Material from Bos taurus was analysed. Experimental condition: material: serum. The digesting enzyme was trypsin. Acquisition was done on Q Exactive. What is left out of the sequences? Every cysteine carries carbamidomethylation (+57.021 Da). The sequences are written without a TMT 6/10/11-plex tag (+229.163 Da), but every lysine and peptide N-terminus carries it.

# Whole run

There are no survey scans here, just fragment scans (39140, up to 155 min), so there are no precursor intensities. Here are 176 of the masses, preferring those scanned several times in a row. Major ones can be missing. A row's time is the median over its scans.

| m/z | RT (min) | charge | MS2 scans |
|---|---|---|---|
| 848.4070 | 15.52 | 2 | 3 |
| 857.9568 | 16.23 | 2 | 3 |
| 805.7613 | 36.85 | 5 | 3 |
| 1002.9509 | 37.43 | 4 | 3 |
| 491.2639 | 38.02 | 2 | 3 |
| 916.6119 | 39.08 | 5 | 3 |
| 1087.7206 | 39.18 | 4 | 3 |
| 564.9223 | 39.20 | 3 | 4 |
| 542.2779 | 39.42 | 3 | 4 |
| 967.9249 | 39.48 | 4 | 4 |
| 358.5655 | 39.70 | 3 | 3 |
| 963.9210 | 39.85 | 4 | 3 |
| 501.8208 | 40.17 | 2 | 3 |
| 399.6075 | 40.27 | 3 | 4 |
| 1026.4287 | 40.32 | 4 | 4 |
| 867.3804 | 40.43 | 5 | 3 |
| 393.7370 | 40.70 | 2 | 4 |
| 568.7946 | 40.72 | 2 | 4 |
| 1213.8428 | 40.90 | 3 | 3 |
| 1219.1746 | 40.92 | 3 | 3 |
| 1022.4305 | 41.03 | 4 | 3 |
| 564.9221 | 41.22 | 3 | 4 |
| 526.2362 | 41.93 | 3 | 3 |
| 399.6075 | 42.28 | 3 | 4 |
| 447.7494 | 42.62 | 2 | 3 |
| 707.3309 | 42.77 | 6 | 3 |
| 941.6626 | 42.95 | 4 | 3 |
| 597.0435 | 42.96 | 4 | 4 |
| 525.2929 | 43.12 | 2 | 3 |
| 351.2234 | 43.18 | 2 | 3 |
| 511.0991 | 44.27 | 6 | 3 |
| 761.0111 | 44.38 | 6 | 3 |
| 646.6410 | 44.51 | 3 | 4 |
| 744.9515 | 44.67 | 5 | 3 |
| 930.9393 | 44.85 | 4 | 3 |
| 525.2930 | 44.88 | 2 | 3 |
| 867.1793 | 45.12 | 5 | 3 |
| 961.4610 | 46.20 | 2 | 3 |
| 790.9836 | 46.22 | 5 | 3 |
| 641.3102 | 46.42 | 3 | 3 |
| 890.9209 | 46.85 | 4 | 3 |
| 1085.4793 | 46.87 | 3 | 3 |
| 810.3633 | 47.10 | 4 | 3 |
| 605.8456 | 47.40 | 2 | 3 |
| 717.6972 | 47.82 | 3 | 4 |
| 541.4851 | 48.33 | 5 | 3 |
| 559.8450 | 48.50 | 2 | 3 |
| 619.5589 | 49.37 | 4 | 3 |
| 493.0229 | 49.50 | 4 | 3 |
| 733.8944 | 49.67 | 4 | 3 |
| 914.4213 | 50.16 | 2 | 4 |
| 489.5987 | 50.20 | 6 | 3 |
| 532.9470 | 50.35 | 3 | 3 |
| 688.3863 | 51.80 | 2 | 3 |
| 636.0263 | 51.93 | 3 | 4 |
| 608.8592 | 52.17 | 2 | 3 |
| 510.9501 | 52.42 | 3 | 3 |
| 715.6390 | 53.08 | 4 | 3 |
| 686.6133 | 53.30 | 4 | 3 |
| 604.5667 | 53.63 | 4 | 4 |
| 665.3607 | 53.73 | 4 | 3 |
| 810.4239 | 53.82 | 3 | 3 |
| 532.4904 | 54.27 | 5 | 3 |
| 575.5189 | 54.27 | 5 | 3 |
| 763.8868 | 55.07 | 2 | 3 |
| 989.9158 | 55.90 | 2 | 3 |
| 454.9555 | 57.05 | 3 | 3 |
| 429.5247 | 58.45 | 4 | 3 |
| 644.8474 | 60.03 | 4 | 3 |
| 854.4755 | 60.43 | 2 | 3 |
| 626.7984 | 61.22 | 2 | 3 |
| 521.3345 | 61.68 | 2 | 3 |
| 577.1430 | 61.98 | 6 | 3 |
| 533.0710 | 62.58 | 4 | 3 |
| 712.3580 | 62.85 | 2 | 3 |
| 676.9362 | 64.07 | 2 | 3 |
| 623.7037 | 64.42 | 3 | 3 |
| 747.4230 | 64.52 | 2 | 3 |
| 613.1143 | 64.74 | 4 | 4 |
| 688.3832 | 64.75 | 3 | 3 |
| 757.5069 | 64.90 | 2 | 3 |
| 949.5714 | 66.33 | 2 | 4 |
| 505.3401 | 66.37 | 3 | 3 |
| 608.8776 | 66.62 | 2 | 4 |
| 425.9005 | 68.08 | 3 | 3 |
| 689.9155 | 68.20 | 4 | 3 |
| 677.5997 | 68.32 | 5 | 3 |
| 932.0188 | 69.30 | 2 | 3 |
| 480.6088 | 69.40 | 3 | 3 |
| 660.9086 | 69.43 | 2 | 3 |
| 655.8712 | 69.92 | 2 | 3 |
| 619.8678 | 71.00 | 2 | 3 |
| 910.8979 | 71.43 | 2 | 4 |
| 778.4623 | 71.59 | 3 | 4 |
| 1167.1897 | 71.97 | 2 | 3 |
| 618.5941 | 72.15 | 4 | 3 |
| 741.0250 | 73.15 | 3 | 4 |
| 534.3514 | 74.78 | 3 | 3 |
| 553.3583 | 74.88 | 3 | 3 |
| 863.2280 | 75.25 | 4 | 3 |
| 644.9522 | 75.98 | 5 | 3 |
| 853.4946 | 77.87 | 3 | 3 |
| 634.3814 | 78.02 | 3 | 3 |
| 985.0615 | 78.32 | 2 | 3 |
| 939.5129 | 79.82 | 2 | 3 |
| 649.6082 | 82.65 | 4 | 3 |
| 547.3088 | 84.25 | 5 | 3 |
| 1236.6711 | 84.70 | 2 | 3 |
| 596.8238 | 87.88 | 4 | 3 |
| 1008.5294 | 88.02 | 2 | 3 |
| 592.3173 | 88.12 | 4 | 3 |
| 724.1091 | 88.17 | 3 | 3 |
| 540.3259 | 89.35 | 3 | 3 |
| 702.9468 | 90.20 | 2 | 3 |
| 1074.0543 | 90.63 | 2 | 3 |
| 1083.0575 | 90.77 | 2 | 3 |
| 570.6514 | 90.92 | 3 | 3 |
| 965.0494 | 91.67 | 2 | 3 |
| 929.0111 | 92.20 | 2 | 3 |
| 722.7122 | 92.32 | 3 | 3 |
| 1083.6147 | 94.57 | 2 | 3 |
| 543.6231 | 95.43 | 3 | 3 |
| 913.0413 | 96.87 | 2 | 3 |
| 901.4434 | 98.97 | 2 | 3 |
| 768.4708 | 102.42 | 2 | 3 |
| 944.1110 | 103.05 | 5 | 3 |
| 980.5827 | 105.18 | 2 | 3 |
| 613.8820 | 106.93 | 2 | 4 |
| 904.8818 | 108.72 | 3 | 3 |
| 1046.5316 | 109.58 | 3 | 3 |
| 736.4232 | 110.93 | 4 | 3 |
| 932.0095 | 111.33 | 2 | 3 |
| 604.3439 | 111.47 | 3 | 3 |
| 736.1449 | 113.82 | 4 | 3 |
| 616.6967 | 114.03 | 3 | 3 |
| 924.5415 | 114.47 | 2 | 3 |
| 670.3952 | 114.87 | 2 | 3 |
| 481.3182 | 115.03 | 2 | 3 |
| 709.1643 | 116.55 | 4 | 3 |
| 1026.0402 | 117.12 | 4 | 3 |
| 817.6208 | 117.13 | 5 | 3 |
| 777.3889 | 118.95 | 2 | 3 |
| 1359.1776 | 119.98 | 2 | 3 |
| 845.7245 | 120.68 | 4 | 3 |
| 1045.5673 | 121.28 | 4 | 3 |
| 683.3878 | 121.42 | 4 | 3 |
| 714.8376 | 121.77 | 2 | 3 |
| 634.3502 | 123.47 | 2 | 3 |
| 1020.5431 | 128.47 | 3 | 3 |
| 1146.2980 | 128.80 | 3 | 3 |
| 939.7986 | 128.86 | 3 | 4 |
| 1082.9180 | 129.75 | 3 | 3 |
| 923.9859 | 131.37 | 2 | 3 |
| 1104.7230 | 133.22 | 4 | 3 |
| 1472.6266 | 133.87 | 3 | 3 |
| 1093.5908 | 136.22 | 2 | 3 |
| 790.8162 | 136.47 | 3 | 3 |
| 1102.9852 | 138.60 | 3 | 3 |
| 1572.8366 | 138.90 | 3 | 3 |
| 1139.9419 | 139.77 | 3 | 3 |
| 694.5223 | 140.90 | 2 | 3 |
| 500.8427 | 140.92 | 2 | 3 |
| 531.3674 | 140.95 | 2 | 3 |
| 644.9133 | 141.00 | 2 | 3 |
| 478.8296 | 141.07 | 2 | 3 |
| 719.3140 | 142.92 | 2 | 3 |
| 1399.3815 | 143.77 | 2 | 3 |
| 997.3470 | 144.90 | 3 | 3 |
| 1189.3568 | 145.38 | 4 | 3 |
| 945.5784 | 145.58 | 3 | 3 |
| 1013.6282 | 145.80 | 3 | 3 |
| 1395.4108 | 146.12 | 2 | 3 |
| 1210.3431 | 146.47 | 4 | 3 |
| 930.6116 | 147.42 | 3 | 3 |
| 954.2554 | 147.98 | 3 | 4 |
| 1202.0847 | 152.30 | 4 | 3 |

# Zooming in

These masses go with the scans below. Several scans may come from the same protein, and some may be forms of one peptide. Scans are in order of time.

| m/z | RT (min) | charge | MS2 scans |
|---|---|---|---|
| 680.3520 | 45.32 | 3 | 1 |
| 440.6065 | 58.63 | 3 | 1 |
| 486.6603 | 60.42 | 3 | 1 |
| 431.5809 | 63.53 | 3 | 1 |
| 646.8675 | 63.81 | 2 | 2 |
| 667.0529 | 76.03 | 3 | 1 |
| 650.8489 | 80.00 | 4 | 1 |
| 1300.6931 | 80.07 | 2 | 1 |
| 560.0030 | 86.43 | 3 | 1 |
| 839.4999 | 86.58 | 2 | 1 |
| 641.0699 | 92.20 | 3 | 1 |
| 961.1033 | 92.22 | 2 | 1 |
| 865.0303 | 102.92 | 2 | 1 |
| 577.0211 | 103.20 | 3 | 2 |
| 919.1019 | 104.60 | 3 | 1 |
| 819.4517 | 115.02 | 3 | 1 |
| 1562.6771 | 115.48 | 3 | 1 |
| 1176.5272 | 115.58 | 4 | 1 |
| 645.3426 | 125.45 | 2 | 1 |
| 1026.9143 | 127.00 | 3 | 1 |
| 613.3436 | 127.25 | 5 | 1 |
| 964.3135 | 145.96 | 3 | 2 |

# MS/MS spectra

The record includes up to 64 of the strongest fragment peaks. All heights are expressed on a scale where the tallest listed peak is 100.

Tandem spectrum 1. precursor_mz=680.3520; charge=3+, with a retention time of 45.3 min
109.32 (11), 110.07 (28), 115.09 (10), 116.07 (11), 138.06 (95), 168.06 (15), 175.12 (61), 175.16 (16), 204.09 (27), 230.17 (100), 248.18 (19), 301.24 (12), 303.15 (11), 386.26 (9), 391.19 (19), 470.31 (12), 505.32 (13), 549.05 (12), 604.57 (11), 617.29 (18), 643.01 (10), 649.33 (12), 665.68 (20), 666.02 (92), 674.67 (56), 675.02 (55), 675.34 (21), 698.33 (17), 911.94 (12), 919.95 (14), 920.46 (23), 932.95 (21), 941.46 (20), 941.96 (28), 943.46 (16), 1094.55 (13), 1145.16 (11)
Fragment matches: no assignments
Top candidate: unknown

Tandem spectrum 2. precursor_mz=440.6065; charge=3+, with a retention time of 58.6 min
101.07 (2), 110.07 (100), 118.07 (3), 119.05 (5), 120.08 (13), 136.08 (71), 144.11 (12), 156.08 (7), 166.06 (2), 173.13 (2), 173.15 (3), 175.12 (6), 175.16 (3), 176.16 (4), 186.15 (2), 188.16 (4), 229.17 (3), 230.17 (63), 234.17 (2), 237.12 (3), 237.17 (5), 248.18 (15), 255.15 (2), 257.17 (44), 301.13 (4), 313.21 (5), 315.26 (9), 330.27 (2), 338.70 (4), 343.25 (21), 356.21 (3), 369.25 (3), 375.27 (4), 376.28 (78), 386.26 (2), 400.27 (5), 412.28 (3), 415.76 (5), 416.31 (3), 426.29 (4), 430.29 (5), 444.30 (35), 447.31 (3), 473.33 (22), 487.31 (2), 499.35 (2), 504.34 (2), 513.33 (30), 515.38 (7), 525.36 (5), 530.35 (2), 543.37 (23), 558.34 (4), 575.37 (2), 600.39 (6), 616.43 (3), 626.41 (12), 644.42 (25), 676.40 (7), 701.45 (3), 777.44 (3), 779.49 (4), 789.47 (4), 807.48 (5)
Fragment matches: 376.28: y1 | 513.33: y2 | 257.17: y2^2 | 676.40: y3 | 338.70: y3^2 | 777.44: y4 | 343.25: b1 | 444.30: b2 | 543.37: b3 | 644.42: b4 | 807.48: b5 | 426.29: b2-18 | 525.36: b3-18 | 626.41: b4-18 | 789.47: b5-18 | 315.26: a1 | 416.31: a2 | 515.38: a3 | 779.49: a5 | 301.13: internal-YH | 110.07: immonium H | 136.08: immonium Y | 230.17: tag ion
Top candidate: LTVTYHK
Assignment confidence: 0.99
Protein: Maltase-glucoamylase (MGAM, A0ABI0NWJ5)

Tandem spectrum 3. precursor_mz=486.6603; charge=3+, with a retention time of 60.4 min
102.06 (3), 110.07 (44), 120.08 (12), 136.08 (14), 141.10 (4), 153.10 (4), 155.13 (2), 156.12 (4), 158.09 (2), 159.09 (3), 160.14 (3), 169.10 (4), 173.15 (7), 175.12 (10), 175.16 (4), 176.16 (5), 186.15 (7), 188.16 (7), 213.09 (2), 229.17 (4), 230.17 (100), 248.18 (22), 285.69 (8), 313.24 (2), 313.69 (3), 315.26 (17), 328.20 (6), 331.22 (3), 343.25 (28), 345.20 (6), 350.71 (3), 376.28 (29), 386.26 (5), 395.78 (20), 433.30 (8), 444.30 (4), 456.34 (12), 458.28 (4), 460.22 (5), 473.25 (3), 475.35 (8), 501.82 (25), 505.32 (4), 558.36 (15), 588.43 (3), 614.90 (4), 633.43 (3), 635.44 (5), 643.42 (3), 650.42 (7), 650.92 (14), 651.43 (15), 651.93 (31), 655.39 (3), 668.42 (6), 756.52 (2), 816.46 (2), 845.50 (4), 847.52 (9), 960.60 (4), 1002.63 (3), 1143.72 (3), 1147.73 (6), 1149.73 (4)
Fragment matches: 376.28: y1 | 433.30: y2 | 395.78: y3^2 | 1002.63: y5 | 501.82: y5^2 | 558.36: y6^2 | 343.25: b1 | 456.34: b2 | 668.42: b4 | 315.26: a1 | 230.17: tag ion
Top candidate: ILPDKGK
Assignment confidence: 0.95
Protein: Serpin A3-3 (SERPINA3-3, Q3ZEJ6) (or a close relative)

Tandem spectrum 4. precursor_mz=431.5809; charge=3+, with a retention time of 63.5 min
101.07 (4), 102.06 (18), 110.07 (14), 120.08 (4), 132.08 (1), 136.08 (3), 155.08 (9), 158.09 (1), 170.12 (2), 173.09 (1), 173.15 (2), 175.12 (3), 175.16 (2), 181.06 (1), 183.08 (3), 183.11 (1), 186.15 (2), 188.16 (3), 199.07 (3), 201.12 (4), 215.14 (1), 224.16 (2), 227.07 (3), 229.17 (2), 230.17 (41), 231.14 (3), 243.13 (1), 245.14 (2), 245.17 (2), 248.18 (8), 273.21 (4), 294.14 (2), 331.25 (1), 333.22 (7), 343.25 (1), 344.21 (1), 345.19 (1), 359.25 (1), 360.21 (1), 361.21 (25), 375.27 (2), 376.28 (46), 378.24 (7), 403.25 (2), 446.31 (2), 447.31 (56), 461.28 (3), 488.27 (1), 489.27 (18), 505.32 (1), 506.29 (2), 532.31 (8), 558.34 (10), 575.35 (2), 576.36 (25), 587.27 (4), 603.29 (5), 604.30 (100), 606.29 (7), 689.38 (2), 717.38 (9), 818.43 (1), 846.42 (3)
Fragment matches: 376.28: y1 | 447.31: y2 | 224.16: y2^2 | 576.36: y3 | 361.21: b1 | 489.27: b2 | 604.30: b3 | 717.38: b4 | 846.42: b5 | 359.25: y1-17 | 558.34: y3-18 | 587.27: b3-17 | 333.22: a1 | 461.28: a2 | 818.43: a5 | 215.14: internal-LE-28 | 243.13: internal-LE | 101.07: immonium Q | 102.06: immonium E | 230.17: tag ion
Top candidate: MQDLEAK
Assignment confidence: 0.99
Protein: Serpin A3-3 (SERPINA3-3, Q3ZEJ6) (or a close relative)

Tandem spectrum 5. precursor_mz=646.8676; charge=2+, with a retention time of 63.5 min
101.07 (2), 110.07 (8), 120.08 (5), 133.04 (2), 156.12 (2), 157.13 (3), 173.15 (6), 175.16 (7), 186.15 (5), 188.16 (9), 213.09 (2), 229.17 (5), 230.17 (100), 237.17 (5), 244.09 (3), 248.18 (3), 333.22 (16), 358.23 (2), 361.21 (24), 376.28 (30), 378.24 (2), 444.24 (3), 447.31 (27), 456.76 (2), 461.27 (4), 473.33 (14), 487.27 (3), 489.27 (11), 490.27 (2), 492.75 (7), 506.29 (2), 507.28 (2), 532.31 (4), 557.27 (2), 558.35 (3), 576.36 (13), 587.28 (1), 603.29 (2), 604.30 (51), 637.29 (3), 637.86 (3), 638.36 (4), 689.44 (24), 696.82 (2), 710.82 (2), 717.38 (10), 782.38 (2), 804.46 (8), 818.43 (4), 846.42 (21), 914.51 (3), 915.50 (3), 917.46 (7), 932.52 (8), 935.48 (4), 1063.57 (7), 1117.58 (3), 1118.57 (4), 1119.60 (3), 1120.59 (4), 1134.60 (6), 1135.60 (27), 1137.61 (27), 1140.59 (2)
The same neutral mass as scan 4, at another charge and at about the same time. The peaks in common include scan 4's b1, b2, b3, b4, b5, y1, y2 and y3.
Fragment matches: 376.28: y1 | 447.31: y2 | 576.36: y3 | 689.44: y4 | 804.46: y5 | 932.52: y6 | 361.21: b1 | 489.27: b2 | 604.30: b3 | 717.38: b4 | 846.42: b5 | 917.46: b6 | 558.35: y3-18 | 914.51: y6-18 | 915.50: y6-17 | 333.22: a1 | 461.27: a2 | 818.43: a5 | 637.86: parent-18^2 | 244.09: internal-QD | 101.07: immonium Q | 230.17: tag ion | 638.36: parent-18^2 isotope
Top candidate: MQDLEAK
Assignment confidence: 0.99
Protein: Serpin A3-3 (SERPINA3-3, Q3ZEJ6) (or a close relative)

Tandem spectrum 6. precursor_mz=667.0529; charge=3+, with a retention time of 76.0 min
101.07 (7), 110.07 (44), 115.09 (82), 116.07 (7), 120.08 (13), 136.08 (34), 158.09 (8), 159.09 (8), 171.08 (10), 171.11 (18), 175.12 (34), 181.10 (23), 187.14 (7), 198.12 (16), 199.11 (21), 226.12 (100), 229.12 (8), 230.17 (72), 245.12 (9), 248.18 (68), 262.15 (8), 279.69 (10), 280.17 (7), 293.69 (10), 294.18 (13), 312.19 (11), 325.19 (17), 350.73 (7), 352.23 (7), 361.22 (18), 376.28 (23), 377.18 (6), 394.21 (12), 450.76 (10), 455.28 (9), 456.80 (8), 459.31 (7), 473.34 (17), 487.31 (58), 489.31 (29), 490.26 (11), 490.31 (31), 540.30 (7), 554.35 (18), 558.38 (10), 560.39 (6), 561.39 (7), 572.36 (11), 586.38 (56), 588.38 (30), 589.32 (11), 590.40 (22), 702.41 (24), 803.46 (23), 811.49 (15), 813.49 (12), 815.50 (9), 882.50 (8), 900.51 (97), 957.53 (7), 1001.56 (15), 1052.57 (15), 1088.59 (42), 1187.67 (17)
Fragment matches: 175.12: y1 | 813.49: y12^2 | 294.18: b4^2 | 957.53: b8 | 158.09: y1-17 | 101.07: immonium Q | 230.17: tag ion
Top candidate: SGGRVSSPKPERQR
Assignment confidence: 0.15
Lower-ranked matches: AVSVQDELVQ[Deamidated]VQPK (0.10); AVSVQ[Deamidated]DELVQVQPK (0.10); another sequence or form (0.65)

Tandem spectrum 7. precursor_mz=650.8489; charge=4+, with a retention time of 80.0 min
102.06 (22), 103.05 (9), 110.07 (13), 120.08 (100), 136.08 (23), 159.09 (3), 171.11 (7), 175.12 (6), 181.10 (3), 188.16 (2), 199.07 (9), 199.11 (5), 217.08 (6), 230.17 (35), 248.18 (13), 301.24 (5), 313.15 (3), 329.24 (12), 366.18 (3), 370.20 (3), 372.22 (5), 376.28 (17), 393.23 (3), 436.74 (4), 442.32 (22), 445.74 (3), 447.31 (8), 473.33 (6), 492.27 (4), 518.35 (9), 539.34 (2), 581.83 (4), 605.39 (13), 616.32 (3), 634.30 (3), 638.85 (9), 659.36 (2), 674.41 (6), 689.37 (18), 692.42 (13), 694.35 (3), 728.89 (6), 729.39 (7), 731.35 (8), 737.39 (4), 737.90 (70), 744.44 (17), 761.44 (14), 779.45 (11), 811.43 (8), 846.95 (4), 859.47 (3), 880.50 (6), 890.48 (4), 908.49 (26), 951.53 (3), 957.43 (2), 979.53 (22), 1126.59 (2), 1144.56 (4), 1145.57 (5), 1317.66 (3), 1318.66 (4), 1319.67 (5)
Fragment matches: 376.28: y1 | 447.31: y2 | 518.35: y3 | 744.44: y5 | 859.47: y6 | 581.83: y8^2 | 638.85: y9^2 | 689.37: y10^2 | 737.90: y11^2 | 492.27: y11^3 | 811.43: y12^2 | 846.95: y13^2 | 329.24: b1 | 442.32: b2 | 605.39: b3 | 692.42: b4 | 779.45: b5 | 908.49: b6 | 979.53: b7 | 1126.59: b8 | 728.89: y11-18^2 | 729.39: y11-17^2 | 674.41: b4-18 | 761.44: b5-18 | 890.48: b6-18 | 301.24: a1 | 880.50: a6 | 951.53: a7 | 171.11: internal-PT-28 | 181.10: internal-PT-18 | 199.07: internal-SE-18 | 199.11: internal-PT | 217.08: internal-SE | 313.15: internal-PTN | 616.32: internal-PTNFR | 731.35: internal-PTNFRD | 102.06: immonium E | 120.08: immonium F | 136.08: immonium Y | 230.17: tag ion
Top candidate: VLYSSEAFPTNFRDPEAAK
Assignment confidence: 0.99
Protein: Serpin A3-3 (SERPINA3-3, Q3ZEJ6) (or a close relative)

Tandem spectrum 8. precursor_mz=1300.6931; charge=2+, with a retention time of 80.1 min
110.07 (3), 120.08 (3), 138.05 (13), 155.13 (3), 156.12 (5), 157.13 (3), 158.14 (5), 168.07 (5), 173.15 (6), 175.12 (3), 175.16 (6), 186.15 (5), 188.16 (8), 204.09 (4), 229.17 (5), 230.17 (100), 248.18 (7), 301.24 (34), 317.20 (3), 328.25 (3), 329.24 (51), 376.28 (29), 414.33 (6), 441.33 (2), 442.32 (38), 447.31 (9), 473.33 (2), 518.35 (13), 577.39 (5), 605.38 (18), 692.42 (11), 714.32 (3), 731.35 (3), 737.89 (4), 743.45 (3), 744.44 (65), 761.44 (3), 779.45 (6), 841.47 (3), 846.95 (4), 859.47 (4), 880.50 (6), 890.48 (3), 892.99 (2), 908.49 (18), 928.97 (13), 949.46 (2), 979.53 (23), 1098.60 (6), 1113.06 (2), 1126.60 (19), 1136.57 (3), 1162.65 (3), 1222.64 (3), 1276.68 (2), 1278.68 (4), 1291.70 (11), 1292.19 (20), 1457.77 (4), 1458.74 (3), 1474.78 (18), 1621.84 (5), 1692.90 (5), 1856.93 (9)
Same neutral mass as scan 7, in a different charge state and at about the same time. Recurring here: that scan's b8, y1, y2, y3, y5, y6, y11^2 and y13^2.
Fragment matches: 376.28: y1 | 447.31: y2 | 518.35: y3 | 744.44: y5 | 859.47: y6 | 1162.65: y8 | 1276.68: y9 | 1474.78: y11 | 737.89: y11^2 | 1621.84: y12 | 846.95: y13^2 | 1136.57: y18^2 | 329.24: b1 | 442.32: b2 | 605.38: b3 | 692.42: b4 | 779.45: b5 | 908.49: b6 | 979.53: b7 | 1126.60: b8 | 1856.93: b14 | 928.97: b14^2 | 1113.06: b18^2 | 841.47: y6-18 | 1457.77: y11-17 | 761.44: b5-18 | 890.48: b6-18 | 301.24: a1 | 414.33: a2 | 577.39: a3 | 880.50: a6 | 1098.60: a8 | 1292.19: parent-17^2 | 731.35: internal-PTNFRD | 120.08: immonium F | 230.17: tag ion
Top candidate: VLYSSEAFPTNFRDPEAAK
Assignment confidence: 0.99
Protein: Serpin A3-3 (SERPINA3-3, Q3ZEJ6) (or a close relative)

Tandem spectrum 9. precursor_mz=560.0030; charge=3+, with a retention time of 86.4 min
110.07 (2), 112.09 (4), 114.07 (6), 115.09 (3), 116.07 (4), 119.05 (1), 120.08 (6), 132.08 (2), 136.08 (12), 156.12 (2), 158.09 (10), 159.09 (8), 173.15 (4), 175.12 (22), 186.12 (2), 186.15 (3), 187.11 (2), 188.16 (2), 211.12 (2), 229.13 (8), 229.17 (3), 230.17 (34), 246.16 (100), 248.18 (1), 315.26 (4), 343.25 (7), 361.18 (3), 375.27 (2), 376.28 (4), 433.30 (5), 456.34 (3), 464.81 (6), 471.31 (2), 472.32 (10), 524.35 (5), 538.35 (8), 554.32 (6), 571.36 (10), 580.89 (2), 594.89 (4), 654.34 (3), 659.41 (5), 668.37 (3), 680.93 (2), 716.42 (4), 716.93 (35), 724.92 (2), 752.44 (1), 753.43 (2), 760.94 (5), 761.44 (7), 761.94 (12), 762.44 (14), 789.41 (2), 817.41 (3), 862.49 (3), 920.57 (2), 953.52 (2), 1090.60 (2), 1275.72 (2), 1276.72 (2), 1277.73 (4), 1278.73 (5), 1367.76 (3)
Fragment matches: 175.12: y1 | 246.16: y2 | 361.18: y3 | 554.32: y7^2 | 668.37: y9^2 | 343.25: b1 | 456.34: b2 | 571.36: b3 | 464.81: b4^2 | 538.35: b5^2 | 594.89: b6^2 | 659.41: b7^2 | 716.93: b8^2 | 752.44: b9^2 | 158.09: y1-17 | 229.13: y2-17 | 315.26: a1 | 112.09: immonium R-17 | 120.08: immonium F | 230.17: tag ion
Top candidate: LLDKFIEDAR
Assignment confidence: 0.99
Protein: Serpin A3-3 (SERPINA3-3, Q3ZEJ6) (or a close relative)

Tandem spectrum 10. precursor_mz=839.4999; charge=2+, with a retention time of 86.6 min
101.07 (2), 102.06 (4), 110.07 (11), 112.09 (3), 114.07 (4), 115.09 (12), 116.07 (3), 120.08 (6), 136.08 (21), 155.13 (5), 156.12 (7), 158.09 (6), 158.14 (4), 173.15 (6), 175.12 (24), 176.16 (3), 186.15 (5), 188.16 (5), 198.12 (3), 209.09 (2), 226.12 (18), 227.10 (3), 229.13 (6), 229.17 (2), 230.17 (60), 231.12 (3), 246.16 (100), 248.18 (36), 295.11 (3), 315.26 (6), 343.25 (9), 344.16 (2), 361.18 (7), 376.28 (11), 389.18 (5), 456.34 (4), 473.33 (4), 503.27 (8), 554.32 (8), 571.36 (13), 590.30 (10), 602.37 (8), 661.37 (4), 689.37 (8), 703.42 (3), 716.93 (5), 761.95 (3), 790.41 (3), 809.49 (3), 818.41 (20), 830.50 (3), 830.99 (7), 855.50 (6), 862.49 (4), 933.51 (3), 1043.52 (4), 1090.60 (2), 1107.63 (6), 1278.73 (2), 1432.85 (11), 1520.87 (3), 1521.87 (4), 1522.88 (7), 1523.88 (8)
Same neutral mass as scan 9, in a different charge state and at about the same time. Recurring here: scan 9's b1, b2, b3, b8^2, y1, y2, y3 and y7^2.
Fragment matches: 175.12: y1 | 246.16: y2 | 361.18: y3 | 1107.63: y7 | 554.32: y7^2 | 343.25: b1 | 456.34: b2 | 571.36: b3 | 1432.85: b8 | 716.93: b8^2 | 158.09: y1-17 | 229.13: y2-17 | 344.16: y3-17 | 1090.60: y7-17 | 315.26: a1 | 830.50: parent-18^2 | 830.99: parent-17^2 | 102.06: immonium E | 112.09: immonium R-17 | 120.08: immonium F | 230.17: tag ion
Top candidate: LLDKFIEDAR
Assignment confidence: 0.99
Protein: Serpin A3-3 (SERPINA3-3, Q3ZEJ6) (or a close relative)

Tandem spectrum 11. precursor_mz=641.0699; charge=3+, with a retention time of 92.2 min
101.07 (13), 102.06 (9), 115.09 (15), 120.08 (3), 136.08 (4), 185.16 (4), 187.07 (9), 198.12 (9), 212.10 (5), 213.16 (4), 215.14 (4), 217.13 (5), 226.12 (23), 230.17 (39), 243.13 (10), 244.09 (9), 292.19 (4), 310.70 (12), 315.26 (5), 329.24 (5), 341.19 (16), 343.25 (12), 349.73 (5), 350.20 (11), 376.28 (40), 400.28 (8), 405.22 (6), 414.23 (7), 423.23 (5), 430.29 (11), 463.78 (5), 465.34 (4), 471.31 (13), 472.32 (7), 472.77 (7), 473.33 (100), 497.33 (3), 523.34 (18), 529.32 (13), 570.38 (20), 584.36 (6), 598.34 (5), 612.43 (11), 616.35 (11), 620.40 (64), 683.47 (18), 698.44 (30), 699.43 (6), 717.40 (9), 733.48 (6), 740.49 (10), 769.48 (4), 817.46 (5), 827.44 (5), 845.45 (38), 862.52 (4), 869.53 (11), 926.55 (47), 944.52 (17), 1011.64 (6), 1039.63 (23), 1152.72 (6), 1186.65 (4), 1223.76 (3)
Fragment matches: 376.28: y1 | 473.33: y2 | 698.44: y4 | 349.73: y4^2 | 769.48: y5 | 343.25: b1 | 471.31: b2 | 570.38: b3 | 683.47: b4 | 740.49: b5 | 869.53: b6 | 926.55: b7 | 1039.63: b8 | 1152.72: b9 | 1223.76: b10 | 584.36: y3-17 | 315.26: a1 | 1011.64: a8 | 185.16: internal-VL-28 | 187.07: internal-GE | 198.12: internal-PQ-28 | 213.16: internal-VL | 226.12: internal-PQ | 244.09: internal-GEG | 101.07: immonium Q | 102.06: immonium E | 230.17: tag ion
Top candidate: LQVLGEGLLAPQPK
Assignment confidence: 0.99
Protein: Leucine rich alpha-2-glycoprotein 1 (LRG1, A0AAA9TBW3)
Another precursor seems to contribute: VAESTQVLELPFK, 3+, precursor 640.38. Ions: 400.28: b2 | 523.34: y2 | 529.32: b3 | 616.35: b4 | 620.40: y3 | 717.40: b5 | 733.48: y4 | 845.45: b6 | 862.52: y5 | 944.52: b7 | 1186.65: b9

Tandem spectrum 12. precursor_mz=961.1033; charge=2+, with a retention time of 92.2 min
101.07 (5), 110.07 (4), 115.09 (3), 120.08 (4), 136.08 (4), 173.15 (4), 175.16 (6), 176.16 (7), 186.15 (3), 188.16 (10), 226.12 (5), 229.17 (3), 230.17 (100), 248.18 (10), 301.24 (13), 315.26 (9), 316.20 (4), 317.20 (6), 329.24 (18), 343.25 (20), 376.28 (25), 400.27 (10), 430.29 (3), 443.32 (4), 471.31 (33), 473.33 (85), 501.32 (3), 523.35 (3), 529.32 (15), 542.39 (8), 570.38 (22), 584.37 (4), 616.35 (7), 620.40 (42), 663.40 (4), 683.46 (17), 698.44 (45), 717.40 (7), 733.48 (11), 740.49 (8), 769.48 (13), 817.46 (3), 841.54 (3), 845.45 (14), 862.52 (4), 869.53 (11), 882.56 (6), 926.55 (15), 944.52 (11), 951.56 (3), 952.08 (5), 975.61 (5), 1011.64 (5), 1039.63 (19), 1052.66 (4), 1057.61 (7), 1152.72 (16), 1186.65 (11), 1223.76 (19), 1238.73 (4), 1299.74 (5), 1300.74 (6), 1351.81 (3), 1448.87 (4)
The same neutral mass as scan 11, in a different charge state and at about the same time. The peaks in common include that scan's b7, b8, b9, b10, y1, y2, y4 and y5.
Fragment matches: 376.28: y1 | 473.33: y2 | 698.44: y4 | 769.48: y5 | 882.56: y6 | 1052.66: y8 | 1238.73: y10 | 1351.81: y11 | 343.25: b1 | 471.31: b2 | 570.38: b3 | 683.46: b4 | 740.49: b5 | 869.53: b6 | 926.55: b7 | 1039.63: b8 | 1152.72: b9 | 1223.76: b10 | 1448.87: b12 | 315.26: a1 | 443.32: a2 | 542.39: a3 | 841.54: a6 | 1011.64: a8 | 226.12: internal-PQ | 101.07: immonium Q | 230.17: tag ion
Top candidate: LQVLGEGLLAPQPK
Assignment confidence: 0.90
Protein: Leucine rich alpha-2-glycoprotein 1 (LRG1, A0AAA9TBW3)
Another precursor seems to contribute: VAESTQVLELPFK, 2+, precursor 960.06. Ions: 400.27: b2 | 529.32: b3 | 616.35: b4 | 620.40: y3 | 717.40: b5 | 733.48: y4 | 845.45: b6 | 862.52: y5 | 944.52: b7 | 975.61: y6 | 1057.61: b8 | 1186.65: b9 | 1299.74: b10

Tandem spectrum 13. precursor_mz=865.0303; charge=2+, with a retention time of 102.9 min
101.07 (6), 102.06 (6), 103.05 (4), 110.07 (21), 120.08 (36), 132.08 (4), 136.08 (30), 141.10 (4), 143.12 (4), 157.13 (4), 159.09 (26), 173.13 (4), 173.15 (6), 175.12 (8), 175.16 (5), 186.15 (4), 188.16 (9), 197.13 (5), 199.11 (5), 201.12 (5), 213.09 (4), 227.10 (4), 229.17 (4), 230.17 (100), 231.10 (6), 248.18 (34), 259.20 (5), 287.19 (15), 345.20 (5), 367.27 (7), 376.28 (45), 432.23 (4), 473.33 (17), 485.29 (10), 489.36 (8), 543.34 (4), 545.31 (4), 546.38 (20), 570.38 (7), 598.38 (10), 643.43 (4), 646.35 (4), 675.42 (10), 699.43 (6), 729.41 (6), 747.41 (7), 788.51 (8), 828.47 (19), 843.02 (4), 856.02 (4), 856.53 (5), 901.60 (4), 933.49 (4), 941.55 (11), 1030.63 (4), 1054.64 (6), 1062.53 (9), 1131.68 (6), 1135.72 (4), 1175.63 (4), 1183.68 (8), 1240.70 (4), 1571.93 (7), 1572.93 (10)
Fragment matches: 376.28: y1 | 489.36: y2 | 546.38: y3 | 675.42: y4 | 788.51: y5 | 1030.63: y7 | 1131.68: y8 | 287.19: b1 | 485.29: b3 | 598.38: b4 | 699.43: b5 | 828.47: b6 | 941.55: b7 | 1054.64: b8 | 1183.68: b9 | 1240.70: b10 | 259.20: a1 | 570.38: a4 | 856.02: parent-18^2 | 102.06: immonium E | 230.17: tag ion | 856.53: parent-18^2 isotope
Top candidate: GPTLTEILEGLK
Assignment confidence: 0.99
Protein: Serpin A3-3 (SERPINA3-3, Q3ZEJ6) (or a close relative)
Another precursor seems to contribute: DSITTWEILAVSLSDKK, 3+, precursor 865.17. Ions: 432.23: b2 | 545.31: b3 | 747.41: b5 | 933.49: b6 | 1062.53: b7

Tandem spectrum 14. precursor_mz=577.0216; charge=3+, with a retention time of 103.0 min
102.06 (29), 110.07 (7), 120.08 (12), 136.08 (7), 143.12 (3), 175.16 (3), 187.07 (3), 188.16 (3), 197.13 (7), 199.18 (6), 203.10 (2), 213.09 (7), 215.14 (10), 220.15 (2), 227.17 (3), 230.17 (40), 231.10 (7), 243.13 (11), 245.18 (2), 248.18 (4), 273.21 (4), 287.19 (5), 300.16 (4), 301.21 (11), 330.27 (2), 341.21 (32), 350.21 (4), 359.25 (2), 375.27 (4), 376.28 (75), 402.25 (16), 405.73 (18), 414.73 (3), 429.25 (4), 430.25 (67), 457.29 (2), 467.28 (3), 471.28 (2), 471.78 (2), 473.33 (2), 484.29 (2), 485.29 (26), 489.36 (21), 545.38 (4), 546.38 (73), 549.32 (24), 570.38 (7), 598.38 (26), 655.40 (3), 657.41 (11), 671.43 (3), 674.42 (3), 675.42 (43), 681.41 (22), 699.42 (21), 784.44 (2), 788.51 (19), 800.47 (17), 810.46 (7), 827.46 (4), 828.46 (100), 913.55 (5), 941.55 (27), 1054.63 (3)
Same neutral mass as scan 13, in a different charge state and at about the same time. Recurring here: that scan's b6, b7, b8, y1, y2, y3, y4 and y5.
Fragment matches: 376.28: y1 | 489.36: y2 | 245.18: y2^2 | 546.38: y3 | 675.42: y4 | 788.51: y5 | 287.19: b1 | 485.29: b3 | 598.38: b4 | 699.42: b5 | 828.46: b6 | 941.55: b7 | 1054.63: b8 | 359.25: y1-17 | 657.41: y4-18 | 467.28: b3-18 | 681.41: b5-18 | 810.46: b6-18 | 457.29: a3 | 570.38: a4 | 671.43: a5 | 800.47: a6 | 913.55: a7 | 187.07: internal-EG | 197.13: internal-TL-18 | 199.18: internal-IL-28 | 203.10: internal-TE-28 | 213.09: internal-TE-18 | 215.14: internal-TL | 227.17: internal-IL | 231.10: internal-TE | 243.13: internal-EI | 300.16: internal-LEG | 102.06: immonium E | 230.17: tag ion
Top candidate: GPTLTEILEGLK
Assignment confidence: 0.99
Protein: Serpin A3-3 (SERPINA3-3, Q3ZEJ6) (or a close relative)

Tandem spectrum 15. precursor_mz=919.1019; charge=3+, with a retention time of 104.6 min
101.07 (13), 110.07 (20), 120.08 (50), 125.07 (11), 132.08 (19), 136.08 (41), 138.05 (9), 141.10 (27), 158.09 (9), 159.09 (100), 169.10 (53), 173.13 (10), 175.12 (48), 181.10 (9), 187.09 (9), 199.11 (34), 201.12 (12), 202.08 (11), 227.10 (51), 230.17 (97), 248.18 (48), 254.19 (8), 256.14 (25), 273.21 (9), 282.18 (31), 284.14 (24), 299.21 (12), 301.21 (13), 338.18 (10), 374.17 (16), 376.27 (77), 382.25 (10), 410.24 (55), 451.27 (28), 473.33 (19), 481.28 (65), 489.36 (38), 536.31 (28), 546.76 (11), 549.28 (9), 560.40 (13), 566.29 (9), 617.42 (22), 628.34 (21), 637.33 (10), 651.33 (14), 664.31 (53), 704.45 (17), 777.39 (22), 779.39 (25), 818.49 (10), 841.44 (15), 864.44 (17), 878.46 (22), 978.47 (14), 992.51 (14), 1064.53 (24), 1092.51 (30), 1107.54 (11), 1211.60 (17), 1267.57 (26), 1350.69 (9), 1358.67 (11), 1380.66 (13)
Fragment matches: 175.12: y1 | 338.18: y2 | 451.27: y3 | 566.29: y4 | 637.33: y5 | 992.51: y8 | 1107.54: y9 | 1267.57: y10 | 1380.66: y11 | 549.28: b3 | 664.31: b4 | 777.39: b5 | 864.44: b6 | 978.47: b7 | 1092.51: b8 | 158.09: y1-17 | 101.07: immonium Q | 120.08: immonium F | 136.08: immonium Y | 159.09: immonium W | 230.17: tag ion
Top candidate: DGFDISNNPWICDQNLADLYR
Assignment confidence: 0.99
Protein: Leucine rich alpha-2-glycoprotein 1 (LRG1, A0AAA9TBW3)

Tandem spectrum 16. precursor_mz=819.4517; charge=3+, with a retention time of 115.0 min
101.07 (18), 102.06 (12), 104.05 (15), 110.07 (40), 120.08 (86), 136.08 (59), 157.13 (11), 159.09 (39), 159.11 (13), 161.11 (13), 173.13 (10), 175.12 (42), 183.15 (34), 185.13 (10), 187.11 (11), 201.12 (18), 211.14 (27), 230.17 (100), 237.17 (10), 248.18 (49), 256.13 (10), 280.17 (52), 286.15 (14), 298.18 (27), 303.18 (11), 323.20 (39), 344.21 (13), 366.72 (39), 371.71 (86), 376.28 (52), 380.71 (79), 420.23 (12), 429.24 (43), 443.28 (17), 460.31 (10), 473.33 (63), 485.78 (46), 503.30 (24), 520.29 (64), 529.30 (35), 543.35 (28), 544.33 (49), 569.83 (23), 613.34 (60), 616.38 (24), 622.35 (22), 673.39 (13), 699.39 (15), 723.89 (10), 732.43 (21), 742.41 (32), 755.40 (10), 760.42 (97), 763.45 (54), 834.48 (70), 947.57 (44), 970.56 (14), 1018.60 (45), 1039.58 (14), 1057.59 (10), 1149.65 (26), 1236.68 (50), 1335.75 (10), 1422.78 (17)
Fragment matches: 175.12: y1 | 303.18: y3 | 503.30: y5 | 616.38: y6 | 763.45: y7 | 834.48: y8 | 947.57: y9 | 1018.60: y10 | 1149.65: y11 | 1236.68: y12 | 1335.75: y13 | 1422.78: y14 | 344.21: b1 | 443.28: b2 | 286.15: y3-17 | 673.39: b4-64 | 760.42: b5-64 | 970.56: b7-64 | 1057.59: b8-64 | 280.17: internal-SPL-18 | 298.18: internal-SPL | 104.05: immonium M | 120.08: immonium F | 230.17: tag ion
Top candidate: NVM[Oxidation]FSPLSVSMALAFLSLGAR
Assignment confidence: 0.90
Protein: Serpin A3-3 (SERPINA3-3, Q3ZEJ6) (or a close relative)

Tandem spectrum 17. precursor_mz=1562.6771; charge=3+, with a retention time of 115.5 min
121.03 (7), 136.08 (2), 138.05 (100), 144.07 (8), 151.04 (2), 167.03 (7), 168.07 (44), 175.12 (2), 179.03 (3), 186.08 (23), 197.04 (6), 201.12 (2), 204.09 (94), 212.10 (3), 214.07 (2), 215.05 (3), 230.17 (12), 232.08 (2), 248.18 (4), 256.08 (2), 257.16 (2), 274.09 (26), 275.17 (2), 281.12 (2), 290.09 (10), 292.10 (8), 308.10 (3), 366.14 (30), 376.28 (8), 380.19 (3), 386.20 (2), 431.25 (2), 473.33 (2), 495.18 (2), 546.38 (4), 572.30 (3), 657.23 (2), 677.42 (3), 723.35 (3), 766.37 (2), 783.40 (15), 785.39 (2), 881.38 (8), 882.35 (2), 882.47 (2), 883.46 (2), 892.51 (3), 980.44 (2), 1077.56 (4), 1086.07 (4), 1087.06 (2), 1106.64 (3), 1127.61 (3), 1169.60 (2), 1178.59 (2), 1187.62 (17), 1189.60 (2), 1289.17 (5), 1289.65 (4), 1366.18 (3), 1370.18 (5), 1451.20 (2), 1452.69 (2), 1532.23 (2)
Fragment matches: 376.28: y1 | 546.38: y3 | 677.42: y4 | 892.51: y6 | 1106.64: y8 | 431.25: b2 | 723.35: b4 | 138.05: HexNAc fragment | 144.07: HexNAc fragment | 168.07: HexNAc-2H2O | 186.08: HexNAc-H2O | 204.09: HexNAc | 366.14: HexHexNAc | 1086.07: Y0^2 | 1187.62: Y1^2 | 1370.18: Y3^2 | 1451.20: Y4^2 | 1532.23: Y5^2 | 201.12: internal-LS | 136.08: immonium Y | 230.17: tag ion
Top candidate: SNYELNDTLSQMGIK with an N-glycan of about 2515 Da, composition not settled
Assignment confidence: 0.90
Protein: Serpin A3-3 (SERPINA3-3, Q3ZEJ6) (or a close relative)

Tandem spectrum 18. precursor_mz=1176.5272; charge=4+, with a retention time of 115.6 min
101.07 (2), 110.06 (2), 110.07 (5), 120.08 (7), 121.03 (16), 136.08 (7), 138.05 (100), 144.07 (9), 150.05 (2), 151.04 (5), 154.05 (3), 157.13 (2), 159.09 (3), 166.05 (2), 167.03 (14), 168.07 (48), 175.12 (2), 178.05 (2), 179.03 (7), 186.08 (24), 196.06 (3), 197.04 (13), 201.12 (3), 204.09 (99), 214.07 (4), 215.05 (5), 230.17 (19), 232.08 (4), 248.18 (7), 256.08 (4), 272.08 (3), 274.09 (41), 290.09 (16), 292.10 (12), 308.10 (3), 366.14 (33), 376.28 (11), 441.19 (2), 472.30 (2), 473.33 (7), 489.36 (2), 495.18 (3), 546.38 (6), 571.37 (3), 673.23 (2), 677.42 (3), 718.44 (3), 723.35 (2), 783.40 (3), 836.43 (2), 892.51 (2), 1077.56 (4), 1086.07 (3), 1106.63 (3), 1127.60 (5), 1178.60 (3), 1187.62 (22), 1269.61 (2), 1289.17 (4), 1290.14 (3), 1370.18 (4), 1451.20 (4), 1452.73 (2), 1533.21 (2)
Fragment matches: 376.28: y1 | 489.36: y2 | 546.38: y3 | 677.42: y4 | 892.51: y6 | 1106.63: y8 | 723.35: b4 | 836.43: b5 | 138.05: HexNAc fragment | 144.07: HexNAc fragment | 168.07: HexNAc-2H2O | 186.08: HexNAc-H2O | 204.09: HexNAc | 274.09: NeuAc-H2O | 292.10: NeuAc | 366.14: HexHexNAc | 1086.07: Y0^2 | 1187.62: Y1^2 | 1289.17: Y2^2 | 1370.18: Y3^2 | 1451.20: Y4^2 | 201.12: internal-LS | 101.07: immonium Q | 136.08: immonium Y | 230.17: tag ion
Top candidate: SNYELNDTLSQMGIK carrying about 2530 Da of N-glycan of unsettled composition, taking the precursor as the M+2 isotope peak
Assignment confidence: 0.90
Protein: Serpin A3-3 (SERPINA3-3, Q3ZEJ6) (or a close relative)

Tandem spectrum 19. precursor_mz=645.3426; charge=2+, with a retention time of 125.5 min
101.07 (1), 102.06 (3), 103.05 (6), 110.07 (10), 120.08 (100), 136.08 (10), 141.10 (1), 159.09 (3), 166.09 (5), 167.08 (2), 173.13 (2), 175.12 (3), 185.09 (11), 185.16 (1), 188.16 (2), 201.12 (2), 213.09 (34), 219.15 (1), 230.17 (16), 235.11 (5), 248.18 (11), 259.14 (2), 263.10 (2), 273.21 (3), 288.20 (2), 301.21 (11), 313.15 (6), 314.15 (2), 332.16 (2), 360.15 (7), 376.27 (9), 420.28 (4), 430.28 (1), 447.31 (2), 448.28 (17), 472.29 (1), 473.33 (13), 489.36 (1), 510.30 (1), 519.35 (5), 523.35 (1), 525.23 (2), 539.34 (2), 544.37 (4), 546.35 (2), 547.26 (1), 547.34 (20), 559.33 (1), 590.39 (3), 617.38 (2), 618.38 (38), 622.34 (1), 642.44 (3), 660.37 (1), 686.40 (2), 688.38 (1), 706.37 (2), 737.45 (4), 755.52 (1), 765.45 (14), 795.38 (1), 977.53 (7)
Fragment matches: 166.09: y1 | 313.15: y2 | 525.23: y4 | 301.21: b1 | 448.28: b2 | 547.34: b3 | 618.38: b4 | 765.45: b5 | 977.53: b7 | 273.21: a1 | 420.28: a2 | 519.35: a3 | 590.39: a4 | 737.45: a5 | 185.09: internal-PD-28 | 213.09: internal-PD | 235.11: internal-DF-28 | 263.10: internal-DF | 360.15: internal-FPD | 120.08: immonium F | 230.17: tag ion
Top candidate: AFVAFPDFF
Assignment confidence: 0.99
Protein: Maltase-glucoamylase (MGAM, A0ABI0NWJ5)

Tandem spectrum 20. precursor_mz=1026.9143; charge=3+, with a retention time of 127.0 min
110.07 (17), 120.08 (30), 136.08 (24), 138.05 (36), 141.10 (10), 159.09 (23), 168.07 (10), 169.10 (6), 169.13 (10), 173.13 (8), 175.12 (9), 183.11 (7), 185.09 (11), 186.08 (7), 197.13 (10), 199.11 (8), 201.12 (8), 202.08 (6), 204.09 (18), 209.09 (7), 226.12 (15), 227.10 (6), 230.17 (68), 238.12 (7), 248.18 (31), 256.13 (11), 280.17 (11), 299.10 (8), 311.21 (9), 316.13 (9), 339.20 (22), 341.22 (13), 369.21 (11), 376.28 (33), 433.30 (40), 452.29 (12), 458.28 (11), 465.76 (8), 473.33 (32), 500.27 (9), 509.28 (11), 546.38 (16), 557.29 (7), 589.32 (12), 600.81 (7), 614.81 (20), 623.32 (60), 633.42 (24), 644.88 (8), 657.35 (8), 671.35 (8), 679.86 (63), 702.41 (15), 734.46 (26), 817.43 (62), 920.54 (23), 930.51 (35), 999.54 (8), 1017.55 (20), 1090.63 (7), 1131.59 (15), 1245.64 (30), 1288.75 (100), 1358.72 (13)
Fragment matches: 376.28: y1 | 433.30: y2 | 546.38: y3 | 633.42: y4 | 734.46: y5 | 920.54: y6 | 458.28: b2 | 589.32: b3 | 702.41: b4 | 817.43: b5 | 930.51: b6 | 1017.55: b7 | 1131.59: b8 | 1245.64: b9 | 1358.72: b10 | 999.54: b7-18 | 316.13: internal-SNN | 341.22: internal-NLL | 159.09: immonium W | 230.17: tag ion
Top candidate: LDMLDLSNNLLTTVP[Oxidation]TGLWTSLGK picked at isotope +2
Assignment confidence: 0.90
Protein: Leucine rich alpha-2-glycoprotein 1 (LRG1, A0AAA9TBW3)

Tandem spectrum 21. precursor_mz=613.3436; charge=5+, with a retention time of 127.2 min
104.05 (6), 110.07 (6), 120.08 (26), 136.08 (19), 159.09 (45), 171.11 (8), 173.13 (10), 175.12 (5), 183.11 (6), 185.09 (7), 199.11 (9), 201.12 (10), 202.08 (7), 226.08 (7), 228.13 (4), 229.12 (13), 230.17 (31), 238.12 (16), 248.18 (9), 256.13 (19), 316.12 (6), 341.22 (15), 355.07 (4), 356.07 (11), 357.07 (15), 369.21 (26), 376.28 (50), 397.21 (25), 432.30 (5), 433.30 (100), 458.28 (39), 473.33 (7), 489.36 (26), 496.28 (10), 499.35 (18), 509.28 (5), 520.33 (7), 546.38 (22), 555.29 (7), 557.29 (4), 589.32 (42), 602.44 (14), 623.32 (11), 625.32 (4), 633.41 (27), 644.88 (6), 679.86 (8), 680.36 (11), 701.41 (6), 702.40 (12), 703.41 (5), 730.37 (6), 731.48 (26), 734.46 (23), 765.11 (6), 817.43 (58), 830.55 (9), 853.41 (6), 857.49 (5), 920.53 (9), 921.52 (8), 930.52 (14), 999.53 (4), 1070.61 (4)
Fragment matches: 376.28: y1 | 433.30: y2 | 546.38: y3 | 633.41: y4 | 734.46: y5 | 920.53: y6 | 644.88: y10^2 | 458.28: b2 | 589.32: b3 | 702.40: b4 | 817.43: b5 | 930.52: b6 | 999.53: b7-18 | 171.11: internal-GL | 173.13: internal-LS-28 | 183.11: internal-LS-18 | 199.11: internal-PT | 201.12: internal-LS | 202.08: internal-SN | 229.12: internal-LD | 238.12: internal-PTG-18 | 256.13: internal-PTG | 369.21: internal-PTGL | 555.29: internal-PTGLW | 104.05: immonium M | 159.09: immonium W | 230.17: tag ion
Top candidate: LDMLDLSNN[Deamidated]LLTTVPTGLWTSLGK picked at isotope +1
Assignment confidence: 0.35
Lower-ranked matches: LDMLDLSN[Deamidated]NLLTTVPTGLWTSLGK picked at isotope +1 (0.30); LDMLDLSNNLLTTVPTGLWTSLGK picked at isotope +2 (0.20)
A deamidated peptide is hard to tell from a heavier isotope of the unmodified one.
Protein: Leucine rich alpha-2-glycoprotein 1 (LRG1, A0AAA9TBW3)

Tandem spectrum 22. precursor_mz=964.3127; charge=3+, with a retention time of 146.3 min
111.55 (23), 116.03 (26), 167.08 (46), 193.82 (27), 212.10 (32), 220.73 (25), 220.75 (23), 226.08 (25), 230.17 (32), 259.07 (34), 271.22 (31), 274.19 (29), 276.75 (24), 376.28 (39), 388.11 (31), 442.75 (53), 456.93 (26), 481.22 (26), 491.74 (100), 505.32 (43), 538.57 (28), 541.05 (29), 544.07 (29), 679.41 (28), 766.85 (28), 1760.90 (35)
Fragment matches: no assignments
Top candidate: no confident match

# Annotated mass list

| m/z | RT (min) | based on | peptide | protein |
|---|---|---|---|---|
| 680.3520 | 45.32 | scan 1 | unlabelled | - |
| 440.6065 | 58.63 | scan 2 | LTVTYHK | MGAM |
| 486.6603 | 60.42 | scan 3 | ILPDKGK | SERPINA3-3 (or a close relative) |
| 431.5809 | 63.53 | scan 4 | MQDLEAK | SERPINA3-3 (or a close relative) |
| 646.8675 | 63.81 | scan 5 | MQDLEAK | SERPINA3-3 (or a close relative) |
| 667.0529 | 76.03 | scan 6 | SGGRVSSPKPERQR (only a guess) | - |
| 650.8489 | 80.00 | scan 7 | VLYSSEAFPTNFRDPEAAK | SERPINA3-3 (or a close relative) |
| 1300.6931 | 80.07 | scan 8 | VLYSSEAFPTNFRDPEAAK | SERPINA3-3 (or a close relative) |
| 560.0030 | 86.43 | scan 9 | LLDKFIEDAR | SERPINA3-3 (or a close relative) |
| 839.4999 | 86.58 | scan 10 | LLDKFIEDAR | SERPINA3-3 (or a close relative) |
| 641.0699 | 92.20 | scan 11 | LQVLGEGLLAPQPK | LRG1 |
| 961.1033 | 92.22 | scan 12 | LQVLGEGLLAPQPK | LRG1 |
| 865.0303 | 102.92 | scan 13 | GPTLTEILEGLK | SERPINA3-3 (or a close relative) |
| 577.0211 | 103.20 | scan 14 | GPTLTEILEGLK | SERPINA3-3 (or a close relative) |
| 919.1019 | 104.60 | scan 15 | DGFDISNNPWICDQNLADLYR | LRG1 |
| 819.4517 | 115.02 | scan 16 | NVM[Oxidation]FSPLSVSMALAFLSLGAR | SERPINA3-3 (or a close relative) |
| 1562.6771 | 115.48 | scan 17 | SNYELNDTLSQMGIK plus an N-glycan near 2515 Da; its composition is open | SERPINA3-3 (or a close relative) |
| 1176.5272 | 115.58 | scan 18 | SNYELNDTLSQMGIK with an N-glycan of about 2530 Da, composition not settled, taking the precursor as the M+2 isotope peak | SERPINA3-3 (or a close relative) |
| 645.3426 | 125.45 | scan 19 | AFVAFPDFF | MGAM |
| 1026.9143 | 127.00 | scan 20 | LDMLDLSNNLLTTVP[Oxidation]TGLWTSLGK picked at isotope +2 | LRG1 |
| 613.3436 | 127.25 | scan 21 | LDMLDLSNN[Deamidated]LLTTVPTGLWTSLGK picked at isotope +1 (uncertain) | LRG1 |
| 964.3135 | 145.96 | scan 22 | unlabelled | - |

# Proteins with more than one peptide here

- Scans 2 and 19: 2 peptides of Maltase-glucoamylase (MGAM, A0ABI0NWJ5). These scans cover residues 1012-1018 and 1350-1358 of its 1850 residues.
- Scans 3, 4, 5, 7, 8, 9, 10, 13, 14, 16, 17 and 18: 7 peptides of Serpin A3-3 (SERPINA3-3, Q3ZEJ6). These scans cover residues 66-98, 143-171, 270-283 and 313-327 of its 411 residues. Each could also come from a close relative.
- Scans 11, 12, 15, 20 and 21: 3 peptides of Leucine rich alpha-2-glycoprotein 1 (LRG1, A0AAA9TBW3). These scans cover residues 236-249, 274-297 and 304-324 of its 359 residues.